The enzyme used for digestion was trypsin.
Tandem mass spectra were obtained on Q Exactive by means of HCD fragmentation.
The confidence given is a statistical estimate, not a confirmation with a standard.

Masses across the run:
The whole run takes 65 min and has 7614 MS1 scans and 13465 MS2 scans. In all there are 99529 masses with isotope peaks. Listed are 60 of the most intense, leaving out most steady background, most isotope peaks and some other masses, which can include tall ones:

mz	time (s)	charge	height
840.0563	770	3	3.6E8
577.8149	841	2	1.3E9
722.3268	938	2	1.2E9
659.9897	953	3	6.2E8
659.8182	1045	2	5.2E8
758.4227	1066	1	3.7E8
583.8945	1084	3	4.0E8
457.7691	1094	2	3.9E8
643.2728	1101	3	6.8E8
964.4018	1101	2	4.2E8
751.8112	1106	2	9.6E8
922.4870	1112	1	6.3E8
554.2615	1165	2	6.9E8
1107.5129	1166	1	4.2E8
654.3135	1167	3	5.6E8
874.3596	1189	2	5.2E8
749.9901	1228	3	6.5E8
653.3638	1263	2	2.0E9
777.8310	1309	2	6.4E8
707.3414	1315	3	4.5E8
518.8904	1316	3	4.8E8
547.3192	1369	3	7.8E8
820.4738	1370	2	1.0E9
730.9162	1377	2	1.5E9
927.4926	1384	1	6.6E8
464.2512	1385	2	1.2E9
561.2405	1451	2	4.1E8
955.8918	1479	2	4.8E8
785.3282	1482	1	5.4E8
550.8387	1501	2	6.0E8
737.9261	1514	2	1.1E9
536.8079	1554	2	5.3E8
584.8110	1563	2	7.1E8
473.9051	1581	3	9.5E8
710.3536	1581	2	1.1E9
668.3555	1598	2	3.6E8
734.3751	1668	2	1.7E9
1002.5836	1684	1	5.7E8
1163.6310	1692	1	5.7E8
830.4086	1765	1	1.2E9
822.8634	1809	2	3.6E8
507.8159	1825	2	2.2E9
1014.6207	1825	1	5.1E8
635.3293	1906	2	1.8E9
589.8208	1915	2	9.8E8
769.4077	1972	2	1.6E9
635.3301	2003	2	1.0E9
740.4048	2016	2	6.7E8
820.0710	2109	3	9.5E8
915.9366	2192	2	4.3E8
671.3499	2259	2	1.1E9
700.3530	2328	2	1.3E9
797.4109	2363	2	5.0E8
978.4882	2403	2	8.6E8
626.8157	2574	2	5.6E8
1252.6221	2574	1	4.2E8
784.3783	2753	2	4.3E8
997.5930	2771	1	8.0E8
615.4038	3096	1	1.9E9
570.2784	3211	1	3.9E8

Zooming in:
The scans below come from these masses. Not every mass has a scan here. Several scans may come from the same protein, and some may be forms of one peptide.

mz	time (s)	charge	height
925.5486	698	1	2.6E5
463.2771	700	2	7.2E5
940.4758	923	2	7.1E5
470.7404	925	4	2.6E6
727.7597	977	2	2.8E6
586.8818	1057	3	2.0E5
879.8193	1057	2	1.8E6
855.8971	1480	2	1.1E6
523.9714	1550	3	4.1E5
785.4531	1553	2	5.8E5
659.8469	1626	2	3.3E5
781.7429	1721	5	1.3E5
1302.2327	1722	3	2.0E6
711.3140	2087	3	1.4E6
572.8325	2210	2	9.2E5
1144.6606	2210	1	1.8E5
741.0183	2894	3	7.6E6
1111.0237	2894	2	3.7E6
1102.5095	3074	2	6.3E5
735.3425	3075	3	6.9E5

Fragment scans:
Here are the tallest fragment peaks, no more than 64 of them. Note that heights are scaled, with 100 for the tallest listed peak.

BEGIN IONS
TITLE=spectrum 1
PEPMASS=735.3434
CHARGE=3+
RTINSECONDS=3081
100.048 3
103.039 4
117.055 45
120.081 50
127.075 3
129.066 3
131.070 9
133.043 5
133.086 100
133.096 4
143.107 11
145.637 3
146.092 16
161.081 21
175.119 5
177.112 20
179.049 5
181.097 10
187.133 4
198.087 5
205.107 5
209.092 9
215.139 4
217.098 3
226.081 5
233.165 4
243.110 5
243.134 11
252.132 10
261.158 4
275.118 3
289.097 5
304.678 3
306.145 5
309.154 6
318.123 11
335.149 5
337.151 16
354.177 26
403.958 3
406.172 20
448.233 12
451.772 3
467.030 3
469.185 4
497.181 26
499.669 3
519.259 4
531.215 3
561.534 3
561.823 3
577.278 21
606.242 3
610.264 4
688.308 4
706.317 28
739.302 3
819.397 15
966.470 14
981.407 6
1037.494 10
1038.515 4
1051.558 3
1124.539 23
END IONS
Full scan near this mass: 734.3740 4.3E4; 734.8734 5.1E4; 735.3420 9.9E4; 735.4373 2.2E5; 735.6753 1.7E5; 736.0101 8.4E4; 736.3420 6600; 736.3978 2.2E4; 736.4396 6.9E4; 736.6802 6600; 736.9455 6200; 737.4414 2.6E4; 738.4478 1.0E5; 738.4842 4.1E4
Fragment matches:
m/z 175.119: y1
m/z 335.149: y2
m/z 448.233: y3
m/z 577.278: y4
m/z 706.317: y5
m/z 819.397: y6
m/z 966.470: y7
m/z 519.259: y8(2+)
m/z 1124.539: y9
m/z 209.092: b2
m/z 337.151: b4
m/z 497.181: b5
m/z 610.264: b6
m/z 739.302: b7
m/z 981.407: b9
m/z 318.123: y2-NH3
m/z 688.308: y5-H2O
m/z 181.097: a2
m/z 252.132: a3
m/z 309.154: a4
m/z 469.185: a5
m/z 129.066: internal AG
m/z 215.139: internal LE-CO
m/z 233.165: internal FL-CO
m/z 243.110: internal NQ
m/z 243.134: internal LE
m/z 261.158: internal FL
m/z 289.097: internal AGC(+57.02)
m/z 306.145: internal SAF
m/z 120.081: Imm-F
m/z 133.043: Imm-C(cam)
Proposed sequence: (-17.03)-QPAGC(+57.02)LENQVSAFLEEIC(+57.02)R (0.99)

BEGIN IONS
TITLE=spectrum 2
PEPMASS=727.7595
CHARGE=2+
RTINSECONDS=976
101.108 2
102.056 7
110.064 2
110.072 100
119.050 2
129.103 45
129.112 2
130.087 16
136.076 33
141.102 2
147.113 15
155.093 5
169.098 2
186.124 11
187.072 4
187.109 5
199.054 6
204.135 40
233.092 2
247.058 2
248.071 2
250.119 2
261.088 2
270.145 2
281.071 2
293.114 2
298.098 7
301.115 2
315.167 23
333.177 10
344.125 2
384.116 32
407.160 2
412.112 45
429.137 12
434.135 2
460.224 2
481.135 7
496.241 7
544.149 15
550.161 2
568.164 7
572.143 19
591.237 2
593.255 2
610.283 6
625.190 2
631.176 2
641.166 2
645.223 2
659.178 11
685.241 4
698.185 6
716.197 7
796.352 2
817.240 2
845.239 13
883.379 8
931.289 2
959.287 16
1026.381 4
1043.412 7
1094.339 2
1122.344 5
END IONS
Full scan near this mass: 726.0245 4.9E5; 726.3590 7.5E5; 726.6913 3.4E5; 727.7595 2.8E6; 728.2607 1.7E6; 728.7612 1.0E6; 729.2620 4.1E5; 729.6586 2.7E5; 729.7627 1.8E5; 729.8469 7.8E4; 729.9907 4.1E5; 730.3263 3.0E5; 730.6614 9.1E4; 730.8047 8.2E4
Fragment matches:
m/z 147.113: y1
m/z 204.135: y2
m/z 333.177: y3
m/z 496.241: y4
m/z 610.283: y5
m/z 796.352: y7
m/z 883.379: y8
m/z 1043.412: y9
m/z 412.112: b3
m/z 572.143: b4
m/z 659.178: b5
m/z 716.197: b6
m/z 845.239: b7
m/z 959.287: b8
m/z 1122.344: b9
m/z 129.103: y1-H2O
m/z 130.087: y1-NH3
m/z 186.124: y2-H2O
m/z 187.109: y2-NH3
m/z 315.167: y3-H2O
m/z 593.255: y5-NH3
m/z 1026.381: y9-NH3
m/z 641.166: b5-H2O
m/z 698.185: b6-H2O
m/z 247.058: a2
m/z 384.116: a3
m/z 544.149: a4
m/z 631.176: a5
m/z 817.240: a7
m/z 931.289: a8
m/z 187.072: internal GE
m/z 248.071: internal C(+57.02)S
m/z 293.114: internal YE
m/z 298.098: internal HC(+57.02)
m/z 301.115: internal GEN
m/z 407.160: internal ENY
m/z 429.137: internal MHC(+57.02)
m/z 434.135: internal C(+57.02)SGE
m/z 101.108: Imm-K
m/z 102.056: Imm-E
m/z 110.072: Imm-H
m/z 136.076: Imm-Y
Proposed sequence: C(+39.99)MHC(+57.02)SGENYEGK (0.70); else something unlisted (0.30)

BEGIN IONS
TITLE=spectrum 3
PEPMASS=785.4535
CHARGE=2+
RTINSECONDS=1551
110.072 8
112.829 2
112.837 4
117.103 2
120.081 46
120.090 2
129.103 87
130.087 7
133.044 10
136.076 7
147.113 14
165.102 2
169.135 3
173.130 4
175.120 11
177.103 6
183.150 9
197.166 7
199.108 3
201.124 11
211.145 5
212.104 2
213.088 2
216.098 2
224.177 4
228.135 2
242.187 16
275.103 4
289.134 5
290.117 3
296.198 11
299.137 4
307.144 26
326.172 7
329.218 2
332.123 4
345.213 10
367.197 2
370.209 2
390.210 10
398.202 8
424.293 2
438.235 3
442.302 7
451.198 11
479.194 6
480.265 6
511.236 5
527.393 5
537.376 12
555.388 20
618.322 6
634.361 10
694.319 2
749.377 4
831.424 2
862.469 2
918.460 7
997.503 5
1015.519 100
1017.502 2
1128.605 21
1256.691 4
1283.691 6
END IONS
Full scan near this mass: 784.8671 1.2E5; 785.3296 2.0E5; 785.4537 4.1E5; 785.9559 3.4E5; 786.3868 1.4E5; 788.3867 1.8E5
Fragment matches:
m/z 175.120: y1
m/z 390.210: y4
m/z 618.322: y6
m/z 831.424: y8
m/z 918.460: y9
m/z 1015.519: y10
m/z 1128.605: y11
m/z 1256.691: y12
m/z 201.124: b2
m/z 442.302: b4
m/z 555.388: b5
m/z 997.503: y10-H2O
m/z 296.198: b3-H2O
m/z 424.293: b4-H2O
m/z 537.376: b5-H2O
m/z 173.130: a2
m/z 527.393: a5
m/z 216.098: internal GSA
m/z 299.137: internal PSN
m/z 329.218: internal SLK
m/z 398.202: internal PSNV
Proposed sequence: LSLKLPSNVVEGSAR (0.99)

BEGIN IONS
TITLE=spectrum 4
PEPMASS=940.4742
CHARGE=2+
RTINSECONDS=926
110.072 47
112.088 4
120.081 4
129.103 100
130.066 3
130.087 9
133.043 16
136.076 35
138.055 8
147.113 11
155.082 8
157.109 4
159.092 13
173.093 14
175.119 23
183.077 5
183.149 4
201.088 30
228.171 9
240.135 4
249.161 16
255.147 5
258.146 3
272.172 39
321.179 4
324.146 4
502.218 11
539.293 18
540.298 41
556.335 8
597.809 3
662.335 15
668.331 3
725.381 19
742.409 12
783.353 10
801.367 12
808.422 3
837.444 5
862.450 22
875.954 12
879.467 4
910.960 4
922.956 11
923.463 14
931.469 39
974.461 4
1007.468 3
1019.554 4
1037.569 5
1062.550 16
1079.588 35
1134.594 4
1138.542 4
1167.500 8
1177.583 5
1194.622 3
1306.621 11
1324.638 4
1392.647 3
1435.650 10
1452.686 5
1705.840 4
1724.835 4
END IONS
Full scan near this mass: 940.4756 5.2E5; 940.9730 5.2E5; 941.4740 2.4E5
Fragment matches:
m/z 175.119: y1
m/z 272.172: y2
m/z 556.335: y4
m/z 742.409: y5
m/z 879.467: y6
m/z 1079.588: y8
m/z 540.298: y8(2+)
m/z 1194.622: y9
m/z 597.809: y9(2+)
m/z 662.335: y10(2+)
m/z 875.954: y14(2+)
m/z 201.088: b2
m/z 801.367: b7
m/z 1138.542: b10
m/z 1324.638: b11
m/z 1452.686: b12
m/z 1705.840: b14
m/z 157.109: y1-H2O
m/z 255.147: y2-NH3
m/z 725.381: y5-NH3
m/z 862.450: y6-NH3
m/z 1062.550: y8-NH3
m/z 1177.583: y9-NH3
m/z 183.077: b2-H2O
m/z 668.331: b6-H2O
m/z 783.353: b7-H2O
m/z 1306.621: b11-H2O
m/z 1435.650: b12-NH3
m/z 173.093: a2
m/z 931.469: prec-H2O(2+)
m/z 228.171: internal VK
m/z 240.135: internal KE-H2O
m/z 258.146: internal KE
m/z 324.146: internal HW
m/z 502.218: internal KEED
m/z 110.072: Imm-H
m/z 112.088: Imm-R-NH3
m/z 159.092: Imm-W
Proposed sequence: EAVKEEDSIHWQRPR (0.99)

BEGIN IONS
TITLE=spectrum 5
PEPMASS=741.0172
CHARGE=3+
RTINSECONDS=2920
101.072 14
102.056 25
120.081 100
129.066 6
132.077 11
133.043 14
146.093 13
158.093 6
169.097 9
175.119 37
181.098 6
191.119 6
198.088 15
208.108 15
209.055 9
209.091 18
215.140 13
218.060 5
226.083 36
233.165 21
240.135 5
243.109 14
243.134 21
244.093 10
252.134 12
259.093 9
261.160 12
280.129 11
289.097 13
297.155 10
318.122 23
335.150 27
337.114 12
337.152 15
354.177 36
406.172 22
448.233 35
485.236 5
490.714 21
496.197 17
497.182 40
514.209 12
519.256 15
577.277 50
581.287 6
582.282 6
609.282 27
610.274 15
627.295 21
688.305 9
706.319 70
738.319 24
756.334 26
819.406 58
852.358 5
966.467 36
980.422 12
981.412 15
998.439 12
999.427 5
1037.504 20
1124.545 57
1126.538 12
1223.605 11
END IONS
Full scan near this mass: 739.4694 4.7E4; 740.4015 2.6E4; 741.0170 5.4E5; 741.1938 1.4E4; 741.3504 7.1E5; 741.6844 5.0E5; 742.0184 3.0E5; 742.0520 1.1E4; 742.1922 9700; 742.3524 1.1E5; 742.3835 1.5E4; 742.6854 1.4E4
Against scan 1, the neutral mass is about 17.02 Da heavier. Recurring here: scan 1's y2, y3, y4, y5, y6, y7, y8(2+) and y9. Moved by the same mass: that scan's b4 to 354.177, b5 to 514.209, b6 to 627.295, b7 to 756.334, b9 to 998.439.
Fragment matches:
m/z 175.119: y1
m/z 335.150: y2
m/z 448.233: y3
m/z 577.277: y4
m/z 706.319: y5
m/z 819.406: y6
m/z 966.467: y7
m/z 1037.504: y8
m/z 519.256: y8(2+)
m/z 1124.545: y9
m/z 1223.605: y10
m/z 297.155: b3
m/z 354.177: b4
m/z 514.209: b5
m/z 627.295: b6
m/z 756.334: b7
m/z 998.439: b9
m/z 158.093: y1-NH3
m/z 318.122: y2-NH3
m/z 688.305: y5-H2O
m/z 208.108: b2-H2O
m/z 209.091: b2-NH3
m/z 280.129: b3-NH3
m/z 337.152: b4-NH3
m/z 496.197: b5-H2O
m/z 497.182: b5-NH3
m/z 609.282: b6-H2O
m/z 610.274: b6-NH3
m/z 738.319: b7-H2O
m/z 852.358: b8-H2O
m/z 980.422: b9-H2O
m/z 981.412: b9-NH3
m/z 101.072: a1
m/z 129.066: internal AG
m/z 169.097: internal PA
m/z 215.140: internal LE-CO
m/z 218.060: internal GC(+57.02)
m/z 226.083: internal EN-H2O
m/z 233.165: internal FL-CO
m/z 243.109: internal NQ
m/z 243.134: internal LE
m/z 244.093: internal EN
m/z 259.093: internal EE
m/z 261.160: internal FL
m/z 289.097: internal AGC(+57.02)
m/z 485.236: internal LENQ
m/z 102.056: Imm-E
m/z 120.081: Imm-F
m/z 133.043: Imm-C(cam)
Proposed sequence: QPAGC(+57.02)LENQVSAFLEEIC(+57.02)R (0.99)

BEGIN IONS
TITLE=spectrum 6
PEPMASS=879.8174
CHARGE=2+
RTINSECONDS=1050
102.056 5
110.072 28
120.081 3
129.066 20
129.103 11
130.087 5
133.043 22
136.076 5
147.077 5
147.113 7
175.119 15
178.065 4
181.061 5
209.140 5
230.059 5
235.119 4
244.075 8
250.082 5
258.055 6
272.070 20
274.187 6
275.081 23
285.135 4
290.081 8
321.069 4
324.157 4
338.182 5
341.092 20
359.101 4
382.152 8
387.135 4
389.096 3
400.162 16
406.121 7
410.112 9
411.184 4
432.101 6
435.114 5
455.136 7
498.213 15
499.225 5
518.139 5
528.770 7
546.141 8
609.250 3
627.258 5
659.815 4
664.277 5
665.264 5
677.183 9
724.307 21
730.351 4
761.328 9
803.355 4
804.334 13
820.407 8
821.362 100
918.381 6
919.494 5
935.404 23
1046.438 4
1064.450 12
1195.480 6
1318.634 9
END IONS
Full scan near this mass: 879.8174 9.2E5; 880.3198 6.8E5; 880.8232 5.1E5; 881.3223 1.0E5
Fragment matches:
m/z 175.119: y1
m/z 338.182: y2
m/z 498.213: y3
m/z 627.258: y4
m/z 724.307: y5
m/z 821.362: y6
m/z 411.184: y6(2+)
m/z 935.404: y7
m/z 1064.450: y8
m/z 1195.480: y9
m/z 290.081: b2
m/z 609.250: y4-H2O
m/z 803.355: y6-H2O
m/z 804.334: y6-NH3
m/z 918.381: y7-NH3
m/z 1046.438: y8-H2O
m/z 272.070: b2-H2O
m/z 432.101: b3-H2O
m/z 546.141: b4-H2O
m/z 677.183: b5-H2O
m/z 102.056: a1
m/z 275.081: internal C(+57.02)N
m/z 321.069: internal C(+57.02)C(+57.02)
m/z 324.157: internal PPE
m/z 387.135: internal PEC(+57.02)
m/z 406.121: internal C(+57.02)NM
m/z 435.114: internal C(+57.02)C(+57.02)N
m/z 133.043: Imm-C(cam)
m/z 136.076: Imm-Y
Proposed sequence: EC(+57.02)C(+57.02)NMENPPEC(+57.02)YR (0.99)

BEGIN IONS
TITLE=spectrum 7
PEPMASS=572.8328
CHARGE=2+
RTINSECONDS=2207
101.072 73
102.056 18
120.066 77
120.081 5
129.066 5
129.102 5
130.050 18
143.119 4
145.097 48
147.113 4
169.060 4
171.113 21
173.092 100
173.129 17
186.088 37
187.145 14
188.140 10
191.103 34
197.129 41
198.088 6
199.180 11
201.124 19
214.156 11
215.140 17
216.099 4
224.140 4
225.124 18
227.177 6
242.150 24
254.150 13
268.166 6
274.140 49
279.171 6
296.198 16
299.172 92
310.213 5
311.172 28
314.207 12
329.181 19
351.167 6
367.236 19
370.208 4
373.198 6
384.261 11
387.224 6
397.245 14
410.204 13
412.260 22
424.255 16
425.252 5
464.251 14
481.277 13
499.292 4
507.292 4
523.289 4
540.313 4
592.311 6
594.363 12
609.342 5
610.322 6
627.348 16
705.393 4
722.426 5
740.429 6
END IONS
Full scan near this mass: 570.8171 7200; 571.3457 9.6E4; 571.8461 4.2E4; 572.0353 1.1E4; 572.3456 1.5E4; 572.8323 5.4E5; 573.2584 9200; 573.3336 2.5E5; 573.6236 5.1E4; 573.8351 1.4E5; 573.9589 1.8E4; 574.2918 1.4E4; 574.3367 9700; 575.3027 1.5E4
Fragment matches:
m/z 120.066: y1
m/z 191.103: y2
m/z 171.113: b2
m/z 299.172: b3
m/z 412.260: b4
m/z 540.313: b5
m/z 627.348: b6
m/z 740.429: b7
m/z 102.056: y1-H2O
m/z 173.092: y2-H2O
m/z 274.140: y3-H2O
m/z 387.224: y4-H2O
m/z 523.289: b5-NH3
m/z 609.342: b6-H2O
m/z 610.322: b6-NH3
m/z 722.426: b7-H2O
m/z 143.119: a2
m/z 384.261: a4
m/z 173.129: internal SI-CO
m/z 186.088: internal GQ
m/z 187.145: internal IT-CO
m/z 197.129: internal IT-H2O
m/z 198.088: internal QS-H2O
m/z 199.180: internal II-CO
m/z 201.124: internal SI
m/z 214.156: internal QL-CO
m/z 215.140: internal IT
m/z 216.099: internal QS
m/z 227.177: internal II
m/z 242.150: internal QL
m/z 296.198: internal SII-H2O
m/z 311.172: internal LQS-H2O
m/z 314.207: internal SII
m/z 329.181: internal LQS
m/z 370.208: internal QLQ
m/z 101.072: Imm-Q
Proposed sequence: LGQLQSIITAT (0.99)

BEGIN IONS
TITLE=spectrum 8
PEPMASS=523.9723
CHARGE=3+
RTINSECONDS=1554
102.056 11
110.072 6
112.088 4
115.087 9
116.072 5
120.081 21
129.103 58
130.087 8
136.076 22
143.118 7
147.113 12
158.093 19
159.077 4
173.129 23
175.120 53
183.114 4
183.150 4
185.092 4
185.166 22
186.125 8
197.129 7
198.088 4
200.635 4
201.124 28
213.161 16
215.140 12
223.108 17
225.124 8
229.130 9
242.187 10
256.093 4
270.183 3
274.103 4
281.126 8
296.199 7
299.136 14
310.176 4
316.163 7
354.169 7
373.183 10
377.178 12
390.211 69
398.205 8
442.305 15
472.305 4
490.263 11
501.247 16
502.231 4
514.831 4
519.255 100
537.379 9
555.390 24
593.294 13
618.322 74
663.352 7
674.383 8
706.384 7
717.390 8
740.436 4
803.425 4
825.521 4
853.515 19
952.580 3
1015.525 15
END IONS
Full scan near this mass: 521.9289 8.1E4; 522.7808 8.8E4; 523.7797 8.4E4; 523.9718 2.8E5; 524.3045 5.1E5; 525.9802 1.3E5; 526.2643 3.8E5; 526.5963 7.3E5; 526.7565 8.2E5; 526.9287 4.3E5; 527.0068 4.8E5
The same neutral mass as scan 3, in a different charge state and at about the same time. Recurring here: scan 3's b2, b4, b5, y1, y4, y6 and y10.
Fragment matches:
m/z 175.120: y1
m/z 390.211: y4
m/z 519.255: y5
m/z 618.322: y6
m/z 717.390: y7
m/z 1015.525: y10
m/z 201.124: b2
m/z 442.305: b4
m/z 555.390: b5
m/z 853.515: b8
m/z 952.580: b9
m/z 158.093: y1-NH3
m/z 229.130: y2-NH3
m/z 316.163: y3-NH3
m/z 373.183: y4-NH3
m/z 501.247: y5-H2O
m/z 502.231: y5-NH3
m/z 183.114: b2-H2O
m/z 296.199: b3-H2O
m/z 537.379: b5-H2O
m/z 173.129: a2
m/z 825.521: a8
m/z 159.077: internal SA
m/z 185.092: internal PS
m/z 242.187: internal LK
m/z 256.093: internal EGS-H2O
m/z 274.103: internal EGS
m/z 281.126: internal PSN-H2O
m/z 299.136: internal PSN
m/z 398.205: internal PSNV
m/z 102.056: Imm-E
m/z 112.088: Imm-R-NH3
Proposed sequence: LSLKLPSNVVEGSAR (0.99)

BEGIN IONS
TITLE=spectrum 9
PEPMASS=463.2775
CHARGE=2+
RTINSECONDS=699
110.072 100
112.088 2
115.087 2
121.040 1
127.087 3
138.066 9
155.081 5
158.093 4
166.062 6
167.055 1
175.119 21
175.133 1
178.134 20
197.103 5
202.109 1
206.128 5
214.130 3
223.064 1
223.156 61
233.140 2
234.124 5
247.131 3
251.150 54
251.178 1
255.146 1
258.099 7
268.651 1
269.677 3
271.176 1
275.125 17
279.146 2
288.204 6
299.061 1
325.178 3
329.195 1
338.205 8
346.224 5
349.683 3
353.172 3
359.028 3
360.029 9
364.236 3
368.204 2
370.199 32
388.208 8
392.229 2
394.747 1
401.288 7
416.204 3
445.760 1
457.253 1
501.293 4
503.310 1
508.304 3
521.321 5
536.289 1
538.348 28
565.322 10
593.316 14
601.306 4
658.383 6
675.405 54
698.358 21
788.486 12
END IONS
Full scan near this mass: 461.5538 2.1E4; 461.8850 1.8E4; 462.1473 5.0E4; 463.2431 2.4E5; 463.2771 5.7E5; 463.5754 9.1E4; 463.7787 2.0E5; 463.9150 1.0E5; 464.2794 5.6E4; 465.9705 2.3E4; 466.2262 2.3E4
Fragment matches:
m/z 175.119: y1
m/z 288.204: y2
m/z 401.288: y3
m/z 538.348: y4
m/z 269.677: y4(2+)
m/z 675.405: y5
m/z 338.205: y5(2+)
m/z 788.486: y6
m/z 394.747: y6(2+)
m/z 251.150: b2
m/z 388.208: b3
m/z 158.093: y1-NH3
m/z 271.176: y2-NH3
m/z 521.321: y4-NH3
m/z 658.383: y5-NH3
m/z 233.140: b2-H2O
m/z 370.199: b3-H2O
m/z 223.156: a2
m/z 247.131: internal HH-CO
m/z 275.125: internal HH
m/z 364.236: internal HLL
m/z 501.293: internal LHHL
m/z 110.072: Imm-H
m/z 112.088: Imm-R-NH3
Proposed sequence: HLHHLLR (0.99)

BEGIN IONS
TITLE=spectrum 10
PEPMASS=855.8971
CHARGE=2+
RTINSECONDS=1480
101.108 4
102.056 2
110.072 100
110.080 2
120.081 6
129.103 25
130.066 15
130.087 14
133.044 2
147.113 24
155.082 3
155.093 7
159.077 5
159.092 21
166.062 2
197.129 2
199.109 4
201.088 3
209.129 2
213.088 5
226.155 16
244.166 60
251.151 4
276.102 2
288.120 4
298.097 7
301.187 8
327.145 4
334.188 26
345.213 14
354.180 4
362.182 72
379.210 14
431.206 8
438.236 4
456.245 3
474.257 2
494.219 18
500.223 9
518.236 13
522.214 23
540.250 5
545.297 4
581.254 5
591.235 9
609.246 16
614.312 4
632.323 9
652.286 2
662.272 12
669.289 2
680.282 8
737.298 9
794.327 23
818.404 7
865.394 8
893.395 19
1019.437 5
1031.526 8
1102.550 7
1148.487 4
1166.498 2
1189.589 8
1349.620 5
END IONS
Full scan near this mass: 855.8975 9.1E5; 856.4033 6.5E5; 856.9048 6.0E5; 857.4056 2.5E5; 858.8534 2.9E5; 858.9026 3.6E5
Fragment matches:
m/z 147.113: y1
m/z 244.166: y2
m/z 345.213: y3
m/z 474.257: y4
m/z 545.297: y5
m/z 632.323: y6
m/z 818.404: y7
m/z 1031.526: y10
m/z 1102.550: y11
m/z 1189.589: y12
m/z 1349.620: y13
m/z 362.182: b3
m/z 522.214: b4
m/z 609.246: b5
m/z 680.282: b6
m/z 737.298: b7
m/z 794.327: b8
m/z 893.395: b9
m/z 1166.498: b11
m/z 129.103: y1-H2O
m/z 130.087: y1-NH3
m/z 226.155: y2-H2O
m/z 456.245: y4-H2O
m/z 614.312: y6-H2O
m/z 591.235: b5-H2O
m/z 662.272: b6-H2O
m/z 1148.487: b11-H2O
m/z 197.129: a2
m/z 334.188: a3
m/z 494.219: a4
m/z 581.254: a5
m/z 652.286: a6
m/z 865.394: a9
m/z 159.077: internal SA
m/z 199.109: internal TP
m/z 201.088: internal AE
m/z 251.151: internal IH
m/z 288.120: internal SAE
m/z 298.097: internal HC(+57.02)
m/z 101.108: Imm-K
m/z 102.056: Imm-E
m/z 110.072: Imm-H
m/z 133.044: Imm-C(cam)
m/z 159.092: Imm-W
Proposed sequence: (-17.03)-QIHC(+57.02)SAGGVWSAETPK (0.99)

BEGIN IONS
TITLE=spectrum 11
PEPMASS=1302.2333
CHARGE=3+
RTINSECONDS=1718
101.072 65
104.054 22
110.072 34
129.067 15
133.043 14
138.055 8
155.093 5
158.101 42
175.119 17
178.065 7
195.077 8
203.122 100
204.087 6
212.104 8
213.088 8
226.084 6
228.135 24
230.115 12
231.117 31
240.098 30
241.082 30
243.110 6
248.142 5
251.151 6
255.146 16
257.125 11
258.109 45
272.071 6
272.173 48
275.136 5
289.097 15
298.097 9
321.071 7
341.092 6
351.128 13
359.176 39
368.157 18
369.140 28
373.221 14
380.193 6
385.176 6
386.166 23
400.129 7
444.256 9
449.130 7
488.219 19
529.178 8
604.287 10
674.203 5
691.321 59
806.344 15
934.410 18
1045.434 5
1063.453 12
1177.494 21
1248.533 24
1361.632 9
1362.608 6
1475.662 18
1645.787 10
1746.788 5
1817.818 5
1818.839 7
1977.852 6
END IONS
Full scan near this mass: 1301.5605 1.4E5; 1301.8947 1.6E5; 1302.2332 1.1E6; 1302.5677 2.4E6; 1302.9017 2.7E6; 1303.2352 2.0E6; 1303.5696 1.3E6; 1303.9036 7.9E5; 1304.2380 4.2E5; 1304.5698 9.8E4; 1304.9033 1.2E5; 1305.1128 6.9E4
Fragment matches:
m/z 175.119: y1
m/z 272.173: y2
m/z 373.221: y3
m/z 444.256: y4
m/z 604.287: y5
m/z 691.321: y6
m/z 806.344: y7
m/z 934.410: y8
m/z 1063.453: y9
m/z 1177.494: y10
m/z 1248.533: y11
m/z 1361.632: y12
m/z 1475.662: y13
m/z 1645.787: y15
m/z 1746.788: y16
m/z 1977.852: y18
m/z 231.117: b2
m/z 359.176: b3
m/z 488.219: b4
m/z 255.146: y2-NH3
m/z 1045.434: y9-H2O
m/z 203.122: a2
m/z 212.104: internal ATG-H2O
m/z 228.135: internal VQ
m/z 230.115: internal ATG
m/z 240.098: internal QE-H2O
m/z 243.110: internal QN
m/z 251.151: internal LH
m/z 258.109: internal QE
m/z 289.097: internal QC(+57.02)
m/z 298.097: internal HC(+57.02)
m/z 321.071: internal C(+57.02)C(+57.02)
m/z 368.157: internal QEQ-H2O
m/z 380.193: internal ELH
m/z 386.166: internal QEQ
m/z 449.130: internal QC(+57.02)C(+57.02)
m/z 101.072: Imm-Q
m/z 104.054: Imm-M
m/z 110.072: Imm-H
m/z 133.043: Imm-C(cam)
Proposed sequence: MVQEQC(+57.02)C(+57.02)QNQLEELHC(+57.02)ATGINLANEQDSC(+57.02)ATPR (0.99)

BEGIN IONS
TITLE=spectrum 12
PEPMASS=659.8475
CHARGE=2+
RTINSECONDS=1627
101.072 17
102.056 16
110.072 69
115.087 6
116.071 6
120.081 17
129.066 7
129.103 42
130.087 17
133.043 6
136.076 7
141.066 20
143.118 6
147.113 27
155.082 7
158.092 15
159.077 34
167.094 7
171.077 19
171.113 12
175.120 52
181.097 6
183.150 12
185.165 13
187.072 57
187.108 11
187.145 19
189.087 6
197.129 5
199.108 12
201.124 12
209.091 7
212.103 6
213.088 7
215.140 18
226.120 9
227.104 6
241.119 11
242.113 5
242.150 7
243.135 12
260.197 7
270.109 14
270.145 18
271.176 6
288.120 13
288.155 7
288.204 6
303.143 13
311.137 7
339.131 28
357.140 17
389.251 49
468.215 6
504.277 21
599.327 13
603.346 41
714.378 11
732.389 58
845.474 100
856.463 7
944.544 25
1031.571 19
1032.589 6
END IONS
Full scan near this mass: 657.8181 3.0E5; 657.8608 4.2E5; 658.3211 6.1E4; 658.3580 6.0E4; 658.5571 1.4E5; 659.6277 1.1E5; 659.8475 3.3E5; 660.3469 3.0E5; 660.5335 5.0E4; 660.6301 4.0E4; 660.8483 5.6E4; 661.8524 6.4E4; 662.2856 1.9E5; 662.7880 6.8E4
Fragment matches:
m/z 175.120: y1
m/z 288.204: y2
m/z 389.251: y3
m/z 504.277: y4
m/z 603.346: y5
m/z 732.389: y6
m/z 845.474: y7
m/z 944.544: y8
m/z 1031.571: y9
m/z 187.072: b2
m/z 288.120: b3
m/z 158.092: y1-NH3
m/z 271.176: y2-NH3
m/z 714.378: y6-H2O
m/z 270.109: b3-H2O
m/z 357.140: b4-H2O
m/z 159.077: a2
m/z 171.077: internal TS-H2O
m/z 187.108: internal SV
m/z 187.145: internal TL-CO
m/z 189.087: internal TS
m/z 197.129: internal TL-H2O
m/z 215.140: internal TL
m/z 243.135: internal LE
m/z 270.145: internal TSV-H2O
m/z 288.155: internal TSV
m/z 102.056: Imm-E
Proposed sequence: GETSVLEVDTLR (0.99)

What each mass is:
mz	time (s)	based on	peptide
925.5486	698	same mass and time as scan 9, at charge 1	HLHHLLR
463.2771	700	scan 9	HLHHLLR
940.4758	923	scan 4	EAVKEEDSIHWQRPR
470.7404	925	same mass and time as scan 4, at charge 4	EAVKEEDSIHWQRPR
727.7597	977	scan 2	C(+39.99)MHC(+57.02)SGENYEGK (uncertain)
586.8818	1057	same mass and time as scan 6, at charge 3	EC(+57.02)C(+57.02)NMENPPEC(+57.02)YR
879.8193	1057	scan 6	EC(+57.02)C(+57.02)NMENPPEC(+57.02)YR
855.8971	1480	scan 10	(-17.03)-QIHC(+57.02)SAGGVWSAETPK
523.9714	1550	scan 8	LSLKLPSNVVEGSAR
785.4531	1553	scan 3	LSLKLPSNVVEGSAR
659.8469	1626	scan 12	GETSVLEVDTLR
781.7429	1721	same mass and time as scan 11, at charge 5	MVQEQC(+57.02)C(+57.02)QNQLEELHC(+57.02)ATGINLANEQDSC(+57.02)ATPR
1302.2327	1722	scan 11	MVQEQC(+57.02)C(+57.02)QNQLEELHC(+57.02)ATGINLANEQDSC(+57.02)ATPR
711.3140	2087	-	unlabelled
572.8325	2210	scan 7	LGQLQSIITAT
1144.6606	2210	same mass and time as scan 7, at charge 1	LGQLQSIITAT
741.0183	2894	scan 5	QPAGC(+57.02)LENQVSAFLEEIC(+57.02)R
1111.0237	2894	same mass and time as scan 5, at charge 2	QPAGC(+57.02)LENQVSAFLEEIC(+57.02)R
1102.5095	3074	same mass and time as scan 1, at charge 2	(-17.03)-QPAGC(+57.02)LENQVSAFLEEIC(+57.02)R
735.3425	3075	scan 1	(-17.03)-QPAGC(+57.02)LENQVSAFLEEIC(+57.02)R